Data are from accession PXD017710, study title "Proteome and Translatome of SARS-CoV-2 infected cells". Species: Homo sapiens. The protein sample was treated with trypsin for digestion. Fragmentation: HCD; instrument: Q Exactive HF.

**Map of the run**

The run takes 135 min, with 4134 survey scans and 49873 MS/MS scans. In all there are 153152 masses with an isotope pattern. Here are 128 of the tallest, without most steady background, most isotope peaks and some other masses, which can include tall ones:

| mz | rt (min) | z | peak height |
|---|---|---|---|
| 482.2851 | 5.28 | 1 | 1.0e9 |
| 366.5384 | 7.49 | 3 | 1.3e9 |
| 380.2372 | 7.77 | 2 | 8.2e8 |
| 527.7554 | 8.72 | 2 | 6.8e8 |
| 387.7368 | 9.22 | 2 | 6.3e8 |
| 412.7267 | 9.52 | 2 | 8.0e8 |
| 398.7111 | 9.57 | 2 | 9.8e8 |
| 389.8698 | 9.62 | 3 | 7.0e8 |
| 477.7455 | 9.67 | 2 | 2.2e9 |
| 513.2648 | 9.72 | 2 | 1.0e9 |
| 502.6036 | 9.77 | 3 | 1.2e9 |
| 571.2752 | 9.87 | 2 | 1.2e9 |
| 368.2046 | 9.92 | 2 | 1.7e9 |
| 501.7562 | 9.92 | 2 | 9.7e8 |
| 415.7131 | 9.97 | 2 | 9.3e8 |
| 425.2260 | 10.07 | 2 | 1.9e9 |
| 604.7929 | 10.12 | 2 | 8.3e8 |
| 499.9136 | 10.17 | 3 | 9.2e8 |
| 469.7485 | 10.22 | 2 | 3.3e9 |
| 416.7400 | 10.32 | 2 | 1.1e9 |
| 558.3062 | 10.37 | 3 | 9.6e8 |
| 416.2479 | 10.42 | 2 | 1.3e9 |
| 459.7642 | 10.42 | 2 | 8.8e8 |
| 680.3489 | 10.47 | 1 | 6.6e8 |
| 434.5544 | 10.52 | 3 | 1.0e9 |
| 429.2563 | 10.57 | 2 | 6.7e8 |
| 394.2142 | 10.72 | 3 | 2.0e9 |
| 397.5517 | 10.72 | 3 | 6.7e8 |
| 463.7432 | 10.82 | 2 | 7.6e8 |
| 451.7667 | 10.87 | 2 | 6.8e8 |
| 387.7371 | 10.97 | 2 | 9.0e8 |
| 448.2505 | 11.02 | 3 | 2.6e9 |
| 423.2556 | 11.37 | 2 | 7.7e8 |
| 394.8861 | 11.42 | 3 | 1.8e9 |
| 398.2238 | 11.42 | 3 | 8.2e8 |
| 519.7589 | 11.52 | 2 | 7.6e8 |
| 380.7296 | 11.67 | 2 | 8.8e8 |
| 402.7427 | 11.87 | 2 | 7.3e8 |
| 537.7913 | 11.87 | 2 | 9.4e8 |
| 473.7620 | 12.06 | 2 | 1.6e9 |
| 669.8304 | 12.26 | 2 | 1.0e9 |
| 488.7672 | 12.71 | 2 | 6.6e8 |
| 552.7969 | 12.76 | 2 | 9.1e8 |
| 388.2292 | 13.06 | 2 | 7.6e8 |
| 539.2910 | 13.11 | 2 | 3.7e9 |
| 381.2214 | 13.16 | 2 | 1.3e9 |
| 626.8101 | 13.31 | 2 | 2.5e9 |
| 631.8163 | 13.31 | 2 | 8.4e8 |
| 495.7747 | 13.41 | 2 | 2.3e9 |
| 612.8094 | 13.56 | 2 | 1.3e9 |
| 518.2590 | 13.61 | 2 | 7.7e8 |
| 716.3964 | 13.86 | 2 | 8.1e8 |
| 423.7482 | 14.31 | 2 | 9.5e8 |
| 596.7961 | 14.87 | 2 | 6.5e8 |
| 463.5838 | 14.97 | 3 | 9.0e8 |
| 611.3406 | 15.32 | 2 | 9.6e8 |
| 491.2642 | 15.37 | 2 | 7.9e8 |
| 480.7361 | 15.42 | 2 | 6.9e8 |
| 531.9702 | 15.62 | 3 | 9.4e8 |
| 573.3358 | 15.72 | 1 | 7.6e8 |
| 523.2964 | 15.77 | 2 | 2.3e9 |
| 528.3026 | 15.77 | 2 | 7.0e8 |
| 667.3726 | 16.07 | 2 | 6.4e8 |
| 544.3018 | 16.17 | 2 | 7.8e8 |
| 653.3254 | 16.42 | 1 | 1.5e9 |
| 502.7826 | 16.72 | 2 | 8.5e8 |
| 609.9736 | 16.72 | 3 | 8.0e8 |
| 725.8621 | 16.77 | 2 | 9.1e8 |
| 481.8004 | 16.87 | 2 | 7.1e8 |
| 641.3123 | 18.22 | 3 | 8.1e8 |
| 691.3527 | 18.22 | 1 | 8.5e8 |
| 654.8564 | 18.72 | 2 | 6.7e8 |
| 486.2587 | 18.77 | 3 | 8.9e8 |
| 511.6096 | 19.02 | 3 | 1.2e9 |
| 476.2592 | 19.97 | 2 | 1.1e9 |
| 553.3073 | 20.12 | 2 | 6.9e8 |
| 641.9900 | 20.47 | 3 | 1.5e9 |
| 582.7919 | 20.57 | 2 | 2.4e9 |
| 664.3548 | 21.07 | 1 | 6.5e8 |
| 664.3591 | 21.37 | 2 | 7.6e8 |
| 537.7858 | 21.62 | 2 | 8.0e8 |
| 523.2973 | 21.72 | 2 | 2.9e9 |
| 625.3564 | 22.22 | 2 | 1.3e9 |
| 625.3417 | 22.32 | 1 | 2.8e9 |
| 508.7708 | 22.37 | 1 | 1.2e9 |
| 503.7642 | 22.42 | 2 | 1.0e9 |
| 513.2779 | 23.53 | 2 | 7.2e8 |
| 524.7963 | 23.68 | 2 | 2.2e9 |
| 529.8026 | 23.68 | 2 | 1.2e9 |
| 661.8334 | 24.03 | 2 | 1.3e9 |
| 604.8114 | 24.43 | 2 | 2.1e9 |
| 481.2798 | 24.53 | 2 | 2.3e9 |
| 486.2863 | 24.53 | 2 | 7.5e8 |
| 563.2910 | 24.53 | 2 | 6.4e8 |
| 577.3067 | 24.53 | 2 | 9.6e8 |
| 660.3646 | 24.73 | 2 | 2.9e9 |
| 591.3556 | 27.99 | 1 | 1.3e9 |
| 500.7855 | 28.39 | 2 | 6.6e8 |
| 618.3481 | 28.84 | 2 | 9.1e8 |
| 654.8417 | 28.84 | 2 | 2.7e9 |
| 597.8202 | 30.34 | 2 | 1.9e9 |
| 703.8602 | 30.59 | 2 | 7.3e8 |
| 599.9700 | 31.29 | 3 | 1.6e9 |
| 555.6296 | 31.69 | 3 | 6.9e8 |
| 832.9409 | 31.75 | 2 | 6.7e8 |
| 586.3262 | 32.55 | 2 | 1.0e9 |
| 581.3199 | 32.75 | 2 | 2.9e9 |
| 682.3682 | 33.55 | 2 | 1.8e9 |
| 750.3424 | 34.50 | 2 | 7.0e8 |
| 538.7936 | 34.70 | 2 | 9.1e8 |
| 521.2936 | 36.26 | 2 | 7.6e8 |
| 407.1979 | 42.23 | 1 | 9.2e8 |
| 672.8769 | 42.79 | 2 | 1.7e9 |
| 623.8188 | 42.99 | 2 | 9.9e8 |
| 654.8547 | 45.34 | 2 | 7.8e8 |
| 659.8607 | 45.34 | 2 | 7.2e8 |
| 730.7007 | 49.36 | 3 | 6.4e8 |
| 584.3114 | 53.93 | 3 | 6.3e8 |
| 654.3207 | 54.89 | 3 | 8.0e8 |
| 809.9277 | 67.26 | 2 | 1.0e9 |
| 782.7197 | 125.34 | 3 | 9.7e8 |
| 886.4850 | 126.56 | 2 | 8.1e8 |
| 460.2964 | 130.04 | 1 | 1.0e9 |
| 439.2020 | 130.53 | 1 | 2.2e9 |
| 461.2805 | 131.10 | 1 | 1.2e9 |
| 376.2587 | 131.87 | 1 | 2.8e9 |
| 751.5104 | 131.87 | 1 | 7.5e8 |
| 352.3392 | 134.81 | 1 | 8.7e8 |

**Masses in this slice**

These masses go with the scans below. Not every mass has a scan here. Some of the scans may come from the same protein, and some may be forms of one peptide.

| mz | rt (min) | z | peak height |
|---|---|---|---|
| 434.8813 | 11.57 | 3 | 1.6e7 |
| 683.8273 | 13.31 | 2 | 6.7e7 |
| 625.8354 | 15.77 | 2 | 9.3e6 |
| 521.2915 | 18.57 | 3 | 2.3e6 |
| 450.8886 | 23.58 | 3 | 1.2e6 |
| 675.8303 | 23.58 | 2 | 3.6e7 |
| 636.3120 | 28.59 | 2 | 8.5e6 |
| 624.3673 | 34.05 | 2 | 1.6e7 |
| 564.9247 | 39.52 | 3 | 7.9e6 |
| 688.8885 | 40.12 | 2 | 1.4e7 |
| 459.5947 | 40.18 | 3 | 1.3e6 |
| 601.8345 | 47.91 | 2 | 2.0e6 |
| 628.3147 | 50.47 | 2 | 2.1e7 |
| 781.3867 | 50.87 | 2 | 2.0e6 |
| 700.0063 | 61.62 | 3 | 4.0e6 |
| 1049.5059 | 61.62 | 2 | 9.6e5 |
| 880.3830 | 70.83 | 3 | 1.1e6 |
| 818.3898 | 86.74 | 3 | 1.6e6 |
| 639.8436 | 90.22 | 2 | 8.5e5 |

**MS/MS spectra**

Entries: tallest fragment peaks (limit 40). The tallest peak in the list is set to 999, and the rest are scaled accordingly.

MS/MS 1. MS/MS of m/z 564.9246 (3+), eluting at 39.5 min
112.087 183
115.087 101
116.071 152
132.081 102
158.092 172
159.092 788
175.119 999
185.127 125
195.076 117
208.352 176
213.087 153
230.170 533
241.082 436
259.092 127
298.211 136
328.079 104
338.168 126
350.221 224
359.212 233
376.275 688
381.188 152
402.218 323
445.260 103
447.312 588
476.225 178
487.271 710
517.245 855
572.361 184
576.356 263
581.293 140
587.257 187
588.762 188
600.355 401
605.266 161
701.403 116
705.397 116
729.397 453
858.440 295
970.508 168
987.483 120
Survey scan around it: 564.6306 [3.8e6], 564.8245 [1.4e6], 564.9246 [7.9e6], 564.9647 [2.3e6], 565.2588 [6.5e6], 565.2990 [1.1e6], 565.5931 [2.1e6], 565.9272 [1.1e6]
Labelled peaks: 175.119: y1 +R, 476.225: y3 +WD, 605.266: y4 +E, 381.188: y5 2+ +R, 588.762: y8 2+ +WND, 402.218: b2 +(tmt)-GD, 517.245: b3 +D, 158.092: y1-NH3, 587.257: y4-H2O, 112.087: imm. R-NH3, 159.092: imm. W, 230.170: intact tag
Call: (tmt)-GDDWNDREWDR (confidence 99%)
Source protein: Serrate RNA effector molecule homolog (SRRT, Q9BXP5)
Probably co-isolated: (tmt)-EQLEEEEEAK(tmt)/3 at m/z 564.63, with 376.275: y1, 447.312: y2, 487.271: b2, 576.356: y3, 600.355: b3, 705.397: y4, 729.397: b4, 858.440: b5, 987.483: b6

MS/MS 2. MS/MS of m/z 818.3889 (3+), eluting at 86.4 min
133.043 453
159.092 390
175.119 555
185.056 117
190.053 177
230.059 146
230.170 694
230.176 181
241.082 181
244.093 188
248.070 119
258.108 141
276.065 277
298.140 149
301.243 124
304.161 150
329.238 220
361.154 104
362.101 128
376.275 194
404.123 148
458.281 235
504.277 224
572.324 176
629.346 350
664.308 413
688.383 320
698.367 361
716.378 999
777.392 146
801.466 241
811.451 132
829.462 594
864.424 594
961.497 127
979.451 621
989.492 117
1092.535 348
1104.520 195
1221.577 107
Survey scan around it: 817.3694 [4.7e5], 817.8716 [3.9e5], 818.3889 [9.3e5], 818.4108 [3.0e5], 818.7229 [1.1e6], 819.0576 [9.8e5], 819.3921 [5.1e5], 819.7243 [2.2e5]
Labelled peaks: 175.119: y1 +R, 304.161: y2 +E, 504.277: y4 +SI, 664.308: y5 +C(cam), 777.392: y6 +I, 864.424: y7 +S, 979.451: y8 +D, 1092.535: y9 +I, 1221.577: y10 +E, 329.238: b1 +(tmt)-V, 458.281: b2 +E, 572.324: b3 +N, 629.346: b4 +G, 716.378: b5 +S, 829.462: b6 +L, 989.492: b7 +C(cam), 1104.520: b8 +D, 698.367: b5-H2O, 811.451: b6-H2O, 301.243: a1, 688.383: a5, 801.466: a6, 961.497: a7, 230.059: int C(cam)S-H2O, 244.093: int EN, 248.070: int C(cam)S, 258.108: int QE, 276.065: int C(cam)D, 361.154: int SLC(cam), 404.123: int C(cam)DQ, 133.043: imm. C(cam), 230.170: intact tag
Call: (tmt)-VENGSLC(cam)DQEIDSIC(cam)SIER (confidence 99%)
Source protein: Phosphatidylinositol 3,4,5-trisphosphate 3-phosphatase and dual-specificity protein phosphatase PTEN (PTEN, P60484)

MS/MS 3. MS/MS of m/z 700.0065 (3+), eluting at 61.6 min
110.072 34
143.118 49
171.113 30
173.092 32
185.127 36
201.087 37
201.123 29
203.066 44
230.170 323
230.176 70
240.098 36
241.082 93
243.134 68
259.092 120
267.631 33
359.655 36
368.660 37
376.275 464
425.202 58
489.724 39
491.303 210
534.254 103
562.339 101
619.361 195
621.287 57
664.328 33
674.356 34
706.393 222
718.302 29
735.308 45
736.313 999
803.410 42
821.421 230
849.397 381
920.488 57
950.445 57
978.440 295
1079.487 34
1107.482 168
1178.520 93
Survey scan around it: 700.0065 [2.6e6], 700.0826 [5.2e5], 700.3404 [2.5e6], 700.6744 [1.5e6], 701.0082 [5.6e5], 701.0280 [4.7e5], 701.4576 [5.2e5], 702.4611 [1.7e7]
Labelled peaks: 376.275: y1 +K(tmt), 491.303: y2 +D, 562.339: y3 +A, 619.361: y4 +G, 706.393: y5 +S, 821.421: y6 +D, 920.488: y7 +V, 534.254: b3 +(tmt)-SGC(cam), 621.287: b4 +S, 736.313: b5 +D, 849.397: b6 +L, 978.440: b7 +E, 1107.482: b8 +E, 1178.520: b9 +A, 803.410: y6-H2O, 718.302: b5-H2O, 950.445: a7, 1079.487: a8, 143.118: int AV-CO, 171.113: int AV, 173.092: int EA-CO, 201.087: int EA, 203.066: int SD, 241.082: int EE-H2O, 243.134: int LE, 259.092: int EE, 230.170: intact tag
Call: (tmt)-SGC(cam)SDLEEAVDSGADK(tmt) (confidence 99%)
Source protein: Golgi-specific brefeldin A-resistance guanine nucleotide exchange factor 1 (GBF1, Q92538)

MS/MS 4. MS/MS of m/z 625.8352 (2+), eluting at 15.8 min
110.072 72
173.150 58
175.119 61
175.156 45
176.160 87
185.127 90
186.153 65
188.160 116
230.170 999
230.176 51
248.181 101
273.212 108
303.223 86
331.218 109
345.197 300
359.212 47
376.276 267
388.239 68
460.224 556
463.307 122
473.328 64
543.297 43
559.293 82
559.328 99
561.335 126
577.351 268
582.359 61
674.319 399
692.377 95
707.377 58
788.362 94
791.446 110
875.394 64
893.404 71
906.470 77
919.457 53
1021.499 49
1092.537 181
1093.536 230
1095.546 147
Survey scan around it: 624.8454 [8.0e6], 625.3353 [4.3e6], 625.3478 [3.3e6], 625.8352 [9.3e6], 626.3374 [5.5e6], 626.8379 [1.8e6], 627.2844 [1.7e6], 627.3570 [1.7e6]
Labelled peaks: 376.276: y1 +K(tmt), 463.307: y2 +S, 577.351: y3 +N, 692.377: y4 +D, 791.446: y5 +V, 906.470: y6 +D, 345.197: b1 +(tmt)-D, 460.224: b2 +D, 559.293: b3 +V, 674.319: b4 +D, 788.362: b5 +N, 875.394: b6 +S, 230.170: intact tag
Call: (tmt)-DDVDNSK(tmt) (confidence 99%)
Source protein: Golgi-specific brefeldin A-resistance guanine nucleotide exchange factor 1 (GBF1, Q92538)

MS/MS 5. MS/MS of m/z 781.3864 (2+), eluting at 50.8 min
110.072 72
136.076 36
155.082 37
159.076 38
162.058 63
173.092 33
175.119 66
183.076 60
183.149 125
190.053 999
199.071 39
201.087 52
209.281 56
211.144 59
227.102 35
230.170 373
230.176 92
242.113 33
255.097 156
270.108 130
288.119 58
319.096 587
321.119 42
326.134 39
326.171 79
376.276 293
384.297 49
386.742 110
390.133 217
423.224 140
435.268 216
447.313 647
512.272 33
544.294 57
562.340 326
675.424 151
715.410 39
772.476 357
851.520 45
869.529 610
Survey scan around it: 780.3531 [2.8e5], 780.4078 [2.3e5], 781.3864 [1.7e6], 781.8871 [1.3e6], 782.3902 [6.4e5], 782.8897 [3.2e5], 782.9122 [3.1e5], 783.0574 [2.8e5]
Labelled peaks: 376.276: y1 +K(tmt), 447.313: y2 +A, 562.340: y3 +D, 675.424: y4 +L, 772.476: y5 +P, 869.529: y6 +P, 435.268: y6 2+, 190.053: b1 +(ac)-M(ox), 319.096: b2 +E, 390.133: b3 +A, 851.520: y6-H2O, 255.097: b2-CH4SO, 326.134: b3-CH4SO, 162.058: a1, 159.076: int AS, 173.092: int EA-CO, 183.076: int EA-H2O, 183.149: int PL-CO, 201.087: int EA, 211.144: int PL, 227.102: int EP, 270.108: int EAS-H2O, 288.119: int EAS, 326.171: int PLD, 423.224: int PPLD, 230.170: intact tag
Call: (ac)-M(ox)EASSEPPLDAK(tmt) (confidence 99%)
Source protein: COMM domain-containing protein 6 (COMMD6, Q7Z4G1)

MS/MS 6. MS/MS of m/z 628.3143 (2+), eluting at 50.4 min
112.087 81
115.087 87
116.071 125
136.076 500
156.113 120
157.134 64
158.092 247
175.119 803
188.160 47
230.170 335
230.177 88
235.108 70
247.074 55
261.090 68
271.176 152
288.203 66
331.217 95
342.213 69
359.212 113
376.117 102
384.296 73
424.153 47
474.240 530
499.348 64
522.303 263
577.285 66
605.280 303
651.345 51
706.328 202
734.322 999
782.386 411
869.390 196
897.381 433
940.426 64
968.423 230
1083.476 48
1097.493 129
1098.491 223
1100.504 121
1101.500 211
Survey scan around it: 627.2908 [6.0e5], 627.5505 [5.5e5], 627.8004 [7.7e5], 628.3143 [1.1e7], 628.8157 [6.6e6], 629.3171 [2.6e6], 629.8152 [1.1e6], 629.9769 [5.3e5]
Labelled peaks: 175.119: y1 +R, 288.203: y2 +L, 522.303: y4 +YA, 651.345: y5 +E, 782.386: y6 +M, 359.212: b1 +(tmt)-E, 474.240: b2 +D, 605.280: b3 +M, 734.322: b4 +E, 897.381: b5 +Y, 968.423: b6 +A, 158.092: y1-NH3, 271.176: y2-NH3, 342.213: y3-NH3, 331.217: a1, 577.285: a3, 706.328: a4, 869.390: a5, 940.426: a6, 235.108: int YA, 247.074: int DM, 261.090: int ME, 376.117: int DME, 424.153: int MEY, 112.087: imm. R-NH3, 136.076: imm. Y, 230.170: intact tag
Call: (tmt)-EDMEYALR (confidence 99%)
Source protein: Serine/arginine-rich splicing factor 9 (SRSF9, Q13242)

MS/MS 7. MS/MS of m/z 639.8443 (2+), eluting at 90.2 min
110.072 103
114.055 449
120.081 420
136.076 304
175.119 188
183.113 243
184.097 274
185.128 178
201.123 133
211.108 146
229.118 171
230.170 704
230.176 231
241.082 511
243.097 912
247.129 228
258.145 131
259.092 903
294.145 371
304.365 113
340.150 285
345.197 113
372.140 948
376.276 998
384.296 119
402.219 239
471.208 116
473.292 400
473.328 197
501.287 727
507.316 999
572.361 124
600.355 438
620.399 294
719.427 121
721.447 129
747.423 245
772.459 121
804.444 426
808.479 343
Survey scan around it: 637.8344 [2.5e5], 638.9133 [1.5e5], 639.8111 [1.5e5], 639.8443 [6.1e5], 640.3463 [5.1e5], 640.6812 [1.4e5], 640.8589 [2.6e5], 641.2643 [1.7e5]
Labelled peaks: 376.276: y1 +K(tmt), 507.316: y2 +M, 620.399: y3 +L, 721.447: y4 +T, 808.479: y5 +S, 114.055: b1 +(ac)-A, 243.097: b2 +E, 372.140: b3 +E, 471.208: b4 +V, 230.170: intact tag
Call: (ac)-AEEVSTLMK(tmt) (confidence 99%)
Source protein: 7-methylguanosine phosphate-specific 5'-nucleotidase (NT5C3B, Q969T7)

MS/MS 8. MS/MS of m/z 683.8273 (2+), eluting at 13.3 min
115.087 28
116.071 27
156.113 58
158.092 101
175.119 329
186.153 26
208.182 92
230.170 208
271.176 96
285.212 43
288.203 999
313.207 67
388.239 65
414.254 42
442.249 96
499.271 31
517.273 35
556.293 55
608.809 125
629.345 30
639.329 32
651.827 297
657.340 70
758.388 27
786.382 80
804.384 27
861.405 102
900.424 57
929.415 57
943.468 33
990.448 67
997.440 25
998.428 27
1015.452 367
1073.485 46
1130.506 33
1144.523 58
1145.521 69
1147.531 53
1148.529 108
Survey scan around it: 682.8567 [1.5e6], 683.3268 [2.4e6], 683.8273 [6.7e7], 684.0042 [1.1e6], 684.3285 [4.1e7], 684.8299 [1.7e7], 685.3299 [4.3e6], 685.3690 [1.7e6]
Labelled peaks: 175.119: y1 +R, 288.203: y2 +L, 517.273: y4 +ND, 804.384: y7 +GTE, 861.405: y8 +G, 990.448: y9 +E, 158.092: y1-NH3, 271.176: y2-NH3, 442.249: b2-CH4SO, 499.271: b3-CH4SO, 556.293: b4-CH4SO, 657.340: b5-CH4SO, 786.382: b6-CH4SO, 900.424: b7-CH4SO, 1015.452: b8-CH4SO, 651.827: prec-CH4SO 2+, 230.170: intact tag
Call: (tmt)-M(ox)EGGTENDLR (confidence 99%)
Source protein: Serrate RNA effector molecule homolog (SRRT, Q9BXP5)

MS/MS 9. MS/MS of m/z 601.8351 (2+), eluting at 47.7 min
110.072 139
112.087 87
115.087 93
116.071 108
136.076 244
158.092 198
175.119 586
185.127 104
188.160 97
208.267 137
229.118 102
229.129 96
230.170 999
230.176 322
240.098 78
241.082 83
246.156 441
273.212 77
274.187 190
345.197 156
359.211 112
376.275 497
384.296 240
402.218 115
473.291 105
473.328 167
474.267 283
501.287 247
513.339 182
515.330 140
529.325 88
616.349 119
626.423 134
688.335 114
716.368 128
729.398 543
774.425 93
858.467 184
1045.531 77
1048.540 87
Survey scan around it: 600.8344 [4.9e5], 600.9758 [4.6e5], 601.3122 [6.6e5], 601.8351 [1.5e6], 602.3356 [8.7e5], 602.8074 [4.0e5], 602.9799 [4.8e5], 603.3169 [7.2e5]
Labelled peaks: 175.119: y1 +R, 246.156: y2 +A, 474.267: y4 +VE, 858.467: y8, 345.197: b1 +(tmt)-D, 402.218: b2 +G, 501.287: b3 +V, 729.398: b5 +LD, 158.092: y1-NH3, 229.129: y2-NH3, 473.291: a3, 112.087: imm. R-NH3, 230.170: intact tag
Call: (tmt)-DGVLDVEAR (confidence 99%)
Source protein: 3'-5' exoribonuclease HELZ2 (HELZ2, Q9BYK8)

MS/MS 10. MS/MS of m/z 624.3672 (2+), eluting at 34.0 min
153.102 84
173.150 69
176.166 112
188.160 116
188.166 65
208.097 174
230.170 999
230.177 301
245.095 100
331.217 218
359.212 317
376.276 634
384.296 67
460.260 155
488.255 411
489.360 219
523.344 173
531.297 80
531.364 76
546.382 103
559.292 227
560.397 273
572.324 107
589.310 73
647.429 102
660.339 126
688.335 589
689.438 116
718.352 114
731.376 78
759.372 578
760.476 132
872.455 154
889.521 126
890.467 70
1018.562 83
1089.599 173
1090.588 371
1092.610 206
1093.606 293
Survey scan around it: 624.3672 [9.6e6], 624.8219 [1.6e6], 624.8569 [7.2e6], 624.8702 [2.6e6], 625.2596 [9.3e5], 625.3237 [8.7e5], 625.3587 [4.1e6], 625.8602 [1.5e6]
Labelled peaks: 376.276: y1 +K(tmt), 489.360: y2 +L, 560.397: y3 +A, 689.438: y4 +E, 760.476: y5 +A, 889.521: y6 +E, 359.212: b1 +(tmt)-E, 488.255: b2 +E, 559.292: b3 +A, 688.335: b4 +E, 759.372: b5 +A, 872.455: b6 +L, 331.217: a1, 460.260: a2, 531.297: a3, 660.339: a4, 731.376: a5, 230.170: intact tag
Call: (tmt)-EEAEALK(tmt) (confidence 95%)
Source protein: a variant or close relative of Serrate RNA effector molecule homolog (SRRT, Q9BXP5)

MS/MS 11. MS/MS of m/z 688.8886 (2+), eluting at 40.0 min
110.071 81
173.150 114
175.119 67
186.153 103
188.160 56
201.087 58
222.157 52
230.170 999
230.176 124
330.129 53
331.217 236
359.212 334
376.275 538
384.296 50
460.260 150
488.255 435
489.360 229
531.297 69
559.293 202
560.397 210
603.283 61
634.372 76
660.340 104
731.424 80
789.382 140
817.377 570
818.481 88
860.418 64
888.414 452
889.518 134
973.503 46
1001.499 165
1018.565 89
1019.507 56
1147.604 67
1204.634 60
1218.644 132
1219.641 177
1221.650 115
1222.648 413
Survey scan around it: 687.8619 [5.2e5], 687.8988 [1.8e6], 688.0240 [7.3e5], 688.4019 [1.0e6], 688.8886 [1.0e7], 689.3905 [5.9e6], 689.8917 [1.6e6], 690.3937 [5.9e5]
Labelled peaks: 376.275: y1 +K(tmt), 489.360: y2 +L, 560.397: y3 +A, 818.481: y5 +EE, 889.518: y6 +A, 1018.565: y7 +E, 359.212: b1 +(tmt)-E, 488.255: b2 +E, 559.293: b3 +A, 817.377: b5 +EE, 888.414: b6 +A, 1001.499: b7 +L, 331.217: a1, 460.260: a2, 531.297: a3, 789.382: a5, 860.418: a6, 973.503: a7, 201.087: int EA, 330.129: int EAE, 230.170: intact tag
Call: (tmt)-EEAEEALK(tmt) (confidence 99%)
Source protein: Serrate RNA effector molecule homolog (SRRT, Q9BXP5)

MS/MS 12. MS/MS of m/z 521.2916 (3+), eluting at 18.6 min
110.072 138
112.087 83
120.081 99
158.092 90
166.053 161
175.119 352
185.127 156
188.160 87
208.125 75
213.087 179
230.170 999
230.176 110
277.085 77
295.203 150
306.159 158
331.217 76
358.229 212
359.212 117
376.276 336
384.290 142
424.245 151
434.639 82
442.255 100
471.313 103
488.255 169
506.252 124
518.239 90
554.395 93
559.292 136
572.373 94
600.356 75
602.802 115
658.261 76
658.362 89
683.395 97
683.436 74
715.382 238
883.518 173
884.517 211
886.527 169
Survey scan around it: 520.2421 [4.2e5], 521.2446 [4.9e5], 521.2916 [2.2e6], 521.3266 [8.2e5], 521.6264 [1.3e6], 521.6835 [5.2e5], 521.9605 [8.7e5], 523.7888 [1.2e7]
Labelled peaks: 376.276: y1 +K(tmt), 295.203: y3 2+ +GR, 424.245: y5 2+ +EE, 358.229: b1 +(tmt)-Q, 471.313: b2 +L, 600.356: b3 +E, 715.382: b4 +D, 572.373: y3-NH3, 112.087: imm. R-NH3, 230.170: intact tag
Call: (tmt)-QLEDEEGRK(tmt) (confidence 99%)
Source protein: Hyaluronan mediated motility receptor (HMMR, O75330)

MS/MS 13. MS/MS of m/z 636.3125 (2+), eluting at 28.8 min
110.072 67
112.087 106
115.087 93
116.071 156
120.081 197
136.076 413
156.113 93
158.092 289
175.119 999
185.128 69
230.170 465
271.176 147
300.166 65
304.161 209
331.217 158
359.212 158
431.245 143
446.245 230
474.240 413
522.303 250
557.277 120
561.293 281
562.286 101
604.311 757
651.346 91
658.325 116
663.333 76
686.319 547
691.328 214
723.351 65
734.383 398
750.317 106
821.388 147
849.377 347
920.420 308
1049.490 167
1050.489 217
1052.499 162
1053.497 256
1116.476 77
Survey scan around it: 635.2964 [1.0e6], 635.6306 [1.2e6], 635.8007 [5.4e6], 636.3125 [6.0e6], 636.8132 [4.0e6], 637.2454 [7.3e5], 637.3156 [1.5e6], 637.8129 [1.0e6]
Relative to scan 6, the neutral mass is about 16.00 Da heavier. The peaks in common include that scan's b1, b2, y1, y4 and y5. Shifted by that mass: that scan's b4 to 750.317.
Labelled peaks: 175.119: y1 +R, 522.303: y4 +YAL, 651.346: y5 +E, 359.212: b1 +(tmt)-E, 474.240: b2 +D, 750.317: b4 +M(ox)E, 158.092: y1-NH3, 271.176: y2-NH3, 734.383: y6-CH4SO, 557.277: b3-CH4SO, 686.319: b4-CH4SO, 849.377: b5-CH4SO, 920.420: b6-CH4SO, 331.217: a1, 446.245: a2, 604.311: prec-CH4SO 2+, 112.087: imm. R-NH3, 136.076: imm. Y, 230.170: intact tag
Call: (tmt)-EDM(ox)EYALR (confidence 99%)
Source protein: Serine/arginine-rich splicing factor 9 (SRSF9, Q13242)

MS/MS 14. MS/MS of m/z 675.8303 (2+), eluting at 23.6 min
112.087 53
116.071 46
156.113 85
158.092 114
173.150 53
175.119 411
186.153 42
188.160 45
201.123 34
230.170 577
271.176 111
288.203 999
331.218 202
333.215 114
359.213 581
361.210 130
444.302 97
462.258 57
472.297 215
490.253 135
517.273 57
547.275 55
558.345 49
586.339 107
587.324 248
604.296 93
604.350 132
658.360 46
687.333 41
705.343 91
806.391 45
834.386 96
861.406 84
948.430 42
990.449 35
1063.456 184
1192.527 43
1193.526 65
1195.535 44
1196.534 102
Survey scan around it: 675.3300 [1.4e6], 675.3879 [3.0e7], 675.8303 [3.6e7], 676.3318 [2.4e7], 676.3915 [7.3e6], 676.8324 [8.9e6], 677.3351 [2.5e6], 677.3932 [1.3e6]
Compared with scan 8, this peptide measures about 15.99 Da lighter. Shared peaks include that scan's y1, y2, y4, y8 and y9.
Labelled peaks: 175.119: y1 +R, 288.203: y2 +L, 517.273: y4 +ND, 861.406: y8, 990.449: y9 +E, 361.210: b1 +(tmt)-M, 490.253: b2 +E, 547.275: b3 +G, 604.296: b4 +G, 705.343: b5 +T, 834.386: b6 +E, 948.430: b7 +N, 1063.456: b8 +D, 158.092: y1-NH3, 271.176: y2-NH3, 687.333: b5-H2O, 333.215: a1, 462.258: a2, 806.391: a6, 112.087: imm. R-NH3, 230.170: intact tag
Call: (tmt)-MEGGTENDLR (confidence 99%)
Source protein: Serrate RNA effector molecule homolog (SRRT, Q9BXP5)

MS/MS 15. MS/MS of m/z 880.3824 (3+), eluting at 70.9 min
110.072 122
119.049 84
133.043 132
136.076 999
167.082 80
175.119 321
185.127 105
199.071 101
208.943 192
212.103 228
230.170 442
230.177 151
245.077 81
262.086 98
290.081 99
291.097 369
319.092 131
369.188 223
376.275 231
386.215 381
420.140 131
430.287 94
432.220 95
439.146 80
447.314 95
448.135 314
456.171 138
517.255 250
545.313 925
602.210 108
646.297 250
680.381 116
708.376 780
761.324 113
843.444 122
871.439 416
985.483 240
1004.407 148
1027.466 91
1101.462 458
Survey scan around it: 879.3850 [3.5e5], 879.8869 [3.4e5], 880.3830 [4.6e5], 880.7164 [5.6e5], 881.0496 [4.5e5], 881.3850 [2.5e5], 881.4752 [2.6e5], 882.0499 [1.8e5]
Labelled peaks: 175.119: y1 +R, 386.215: y3 +PN, 517.255: y4 +M, 646.297: y5 +E, 761.324: y6 +D, 1004.407: y8 +NE, 1101.462: y9 +P, 430.287: b2 +(tmt)-SL, 545.313: b3 +D, 708.376: b4 +Y, 871.439: b5 +Y, 985.483: b6 +N, 369.188: y3-NH3, 680.381: a4, 843.444: a5, 212.103: int PN, 245.077: int ED, 262.086: int TC(cam), 290.081: int C(cam)E, 456.171: int PNED, 133.043: imm. C(cam), 136.076: imm. Y, 230.170: intact tag
Call: (tmt)-SLDYYNTC(cam)EYPNEDEMPNR (confidence 99%)
Source protein: Serrate RNA effector molecule homolog (SRRT, Q9BXP5)

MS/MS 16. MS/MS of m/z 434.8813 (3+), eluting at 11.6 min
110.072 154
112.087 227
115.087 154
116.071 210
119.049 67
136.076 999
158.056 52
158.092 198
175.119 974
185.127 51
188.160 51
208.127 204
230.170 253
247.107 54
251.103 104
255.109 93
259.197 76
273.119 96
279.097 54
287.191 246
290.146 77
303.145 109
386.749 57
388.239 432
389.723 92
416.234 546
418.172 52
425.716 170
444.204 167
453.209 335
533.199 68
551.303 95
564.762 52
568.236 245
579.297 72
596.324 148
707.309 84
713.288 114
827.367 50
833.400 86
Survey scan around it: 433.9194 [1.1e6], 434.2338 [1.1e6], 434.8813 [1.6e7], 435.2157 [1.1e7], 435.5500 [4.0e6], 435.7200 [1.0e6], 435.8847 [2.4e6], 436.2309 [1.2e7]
Labelled peaks: 175.119: y1 +R, 290.146: y2 +D, 453.209: y3 +Y, 568.236: y4 +D, 444.204: y6 2+ +YR, 287.191: b1 +(tmt)-G, 416.234: b2 +E, 579.297: b3 +Y, 425.716: b5 2+ +RD, 564.762: b7 2+ +YD, 158.092: y1-NH3, 273.119: y2-NH3, 707.309: y5-NH3, 833.400: b5-NH3, 259.197: a1, 388.239: a2, 551.303: a3, 251.103: int DY-CO, 279.097: int DY, 112.087: imm. R-NH3, 136.076: imm. Y, 230.170: intact tag
Call: (tmt)-GEYRDYDR (confidence 99%)
Source protein: Serrate RNA effector molecule homolog (SRRT, Q9BXP5)

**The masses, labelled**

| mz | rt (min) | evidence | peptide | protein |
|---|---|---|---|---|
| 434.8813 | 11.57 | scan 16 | (tmt)-GEYRDYDR | SRRT |
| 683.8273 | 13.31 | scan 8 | (tmt)-M(ox)EGGTENDLR | SRRT |
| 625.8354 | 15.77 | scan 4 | (tmt)-DDVDNSK(tmt) | GBF1 |
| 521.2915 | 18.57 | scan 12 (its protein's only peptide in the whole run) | (tmt)-QLEDEEGRK(tmt) | HMMR (rests on one peptide) |
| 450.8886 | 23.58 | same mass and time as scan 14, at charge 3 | (tmt)-MEGGTENDLR | SRRT |
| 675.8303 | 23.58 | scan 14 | (tmt)-MEGGTENDLR | SRRT |
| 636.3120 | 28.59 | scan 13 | (tmt)-EDM(ox)EYALR | SRSF9 |
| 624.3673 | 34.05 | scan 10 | (tmt)-EEAEALK(tmt) | a variant or close relative of SRRT |
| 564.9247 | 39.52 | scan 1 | (tmt)-GDDWNDREWDR | SRRT |
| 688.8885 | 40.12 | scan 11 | (tmt)-EEAEEALK(tmt) | SRRT |
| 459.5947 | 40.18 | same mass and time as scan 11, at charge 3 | (tmt)-EEAEEALK(tmt) | SRRT |
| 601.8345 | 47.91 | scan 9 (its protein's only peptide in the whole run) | (tmt)-DGVLDVEAR | HELZ2 (rests on one peptide) |
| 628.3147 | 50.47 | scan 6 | (tmt)-EDMEYALR | SRSF9 |
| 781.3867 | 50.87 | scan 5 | (ac)-M(ox)EASSEPPLDAK(tmt) | COMMD6 |
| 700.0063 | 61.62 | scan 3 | (tmt)-SGC(cam)SDLEEAVDSGADK(tmt) | GBF1 |
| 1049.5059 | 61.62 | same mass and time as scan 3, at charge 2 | (tmt)-SGC(cam)SDLEEAVDSGADK(tmt) | GBF1 |
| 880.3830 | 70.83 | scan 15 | (tmt)-SLDYYNTC(cam)EYPNEDEMPNR | SRRT |
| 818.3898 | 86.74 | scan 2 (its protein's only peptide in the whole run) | (tmt)-VENGSLC(cam)DQEIDSIC(cam)SIER | PTEN (rests on one peptide) |
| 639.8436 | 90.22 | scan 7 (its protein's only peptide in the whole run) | (ac)-AEEVSTLMK(tmt) | NT5C3B (rests on one peptide) |

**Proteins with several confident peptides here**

- Scans 1, 8, 10, 11, 14, 15 and 16: 6 peptides of Serrate RNA effector molecule homolog (SRRT, Q9BXP5) or of its close relatives.
- Scans 3 and 4: 2 peptides of Golgi-specific brefeldin A-resistance guanine nucleotide exchange factor 1 (GBF1, Q92538). These scans cover residues 660-675 and 1353-1359 of its 1860 residues.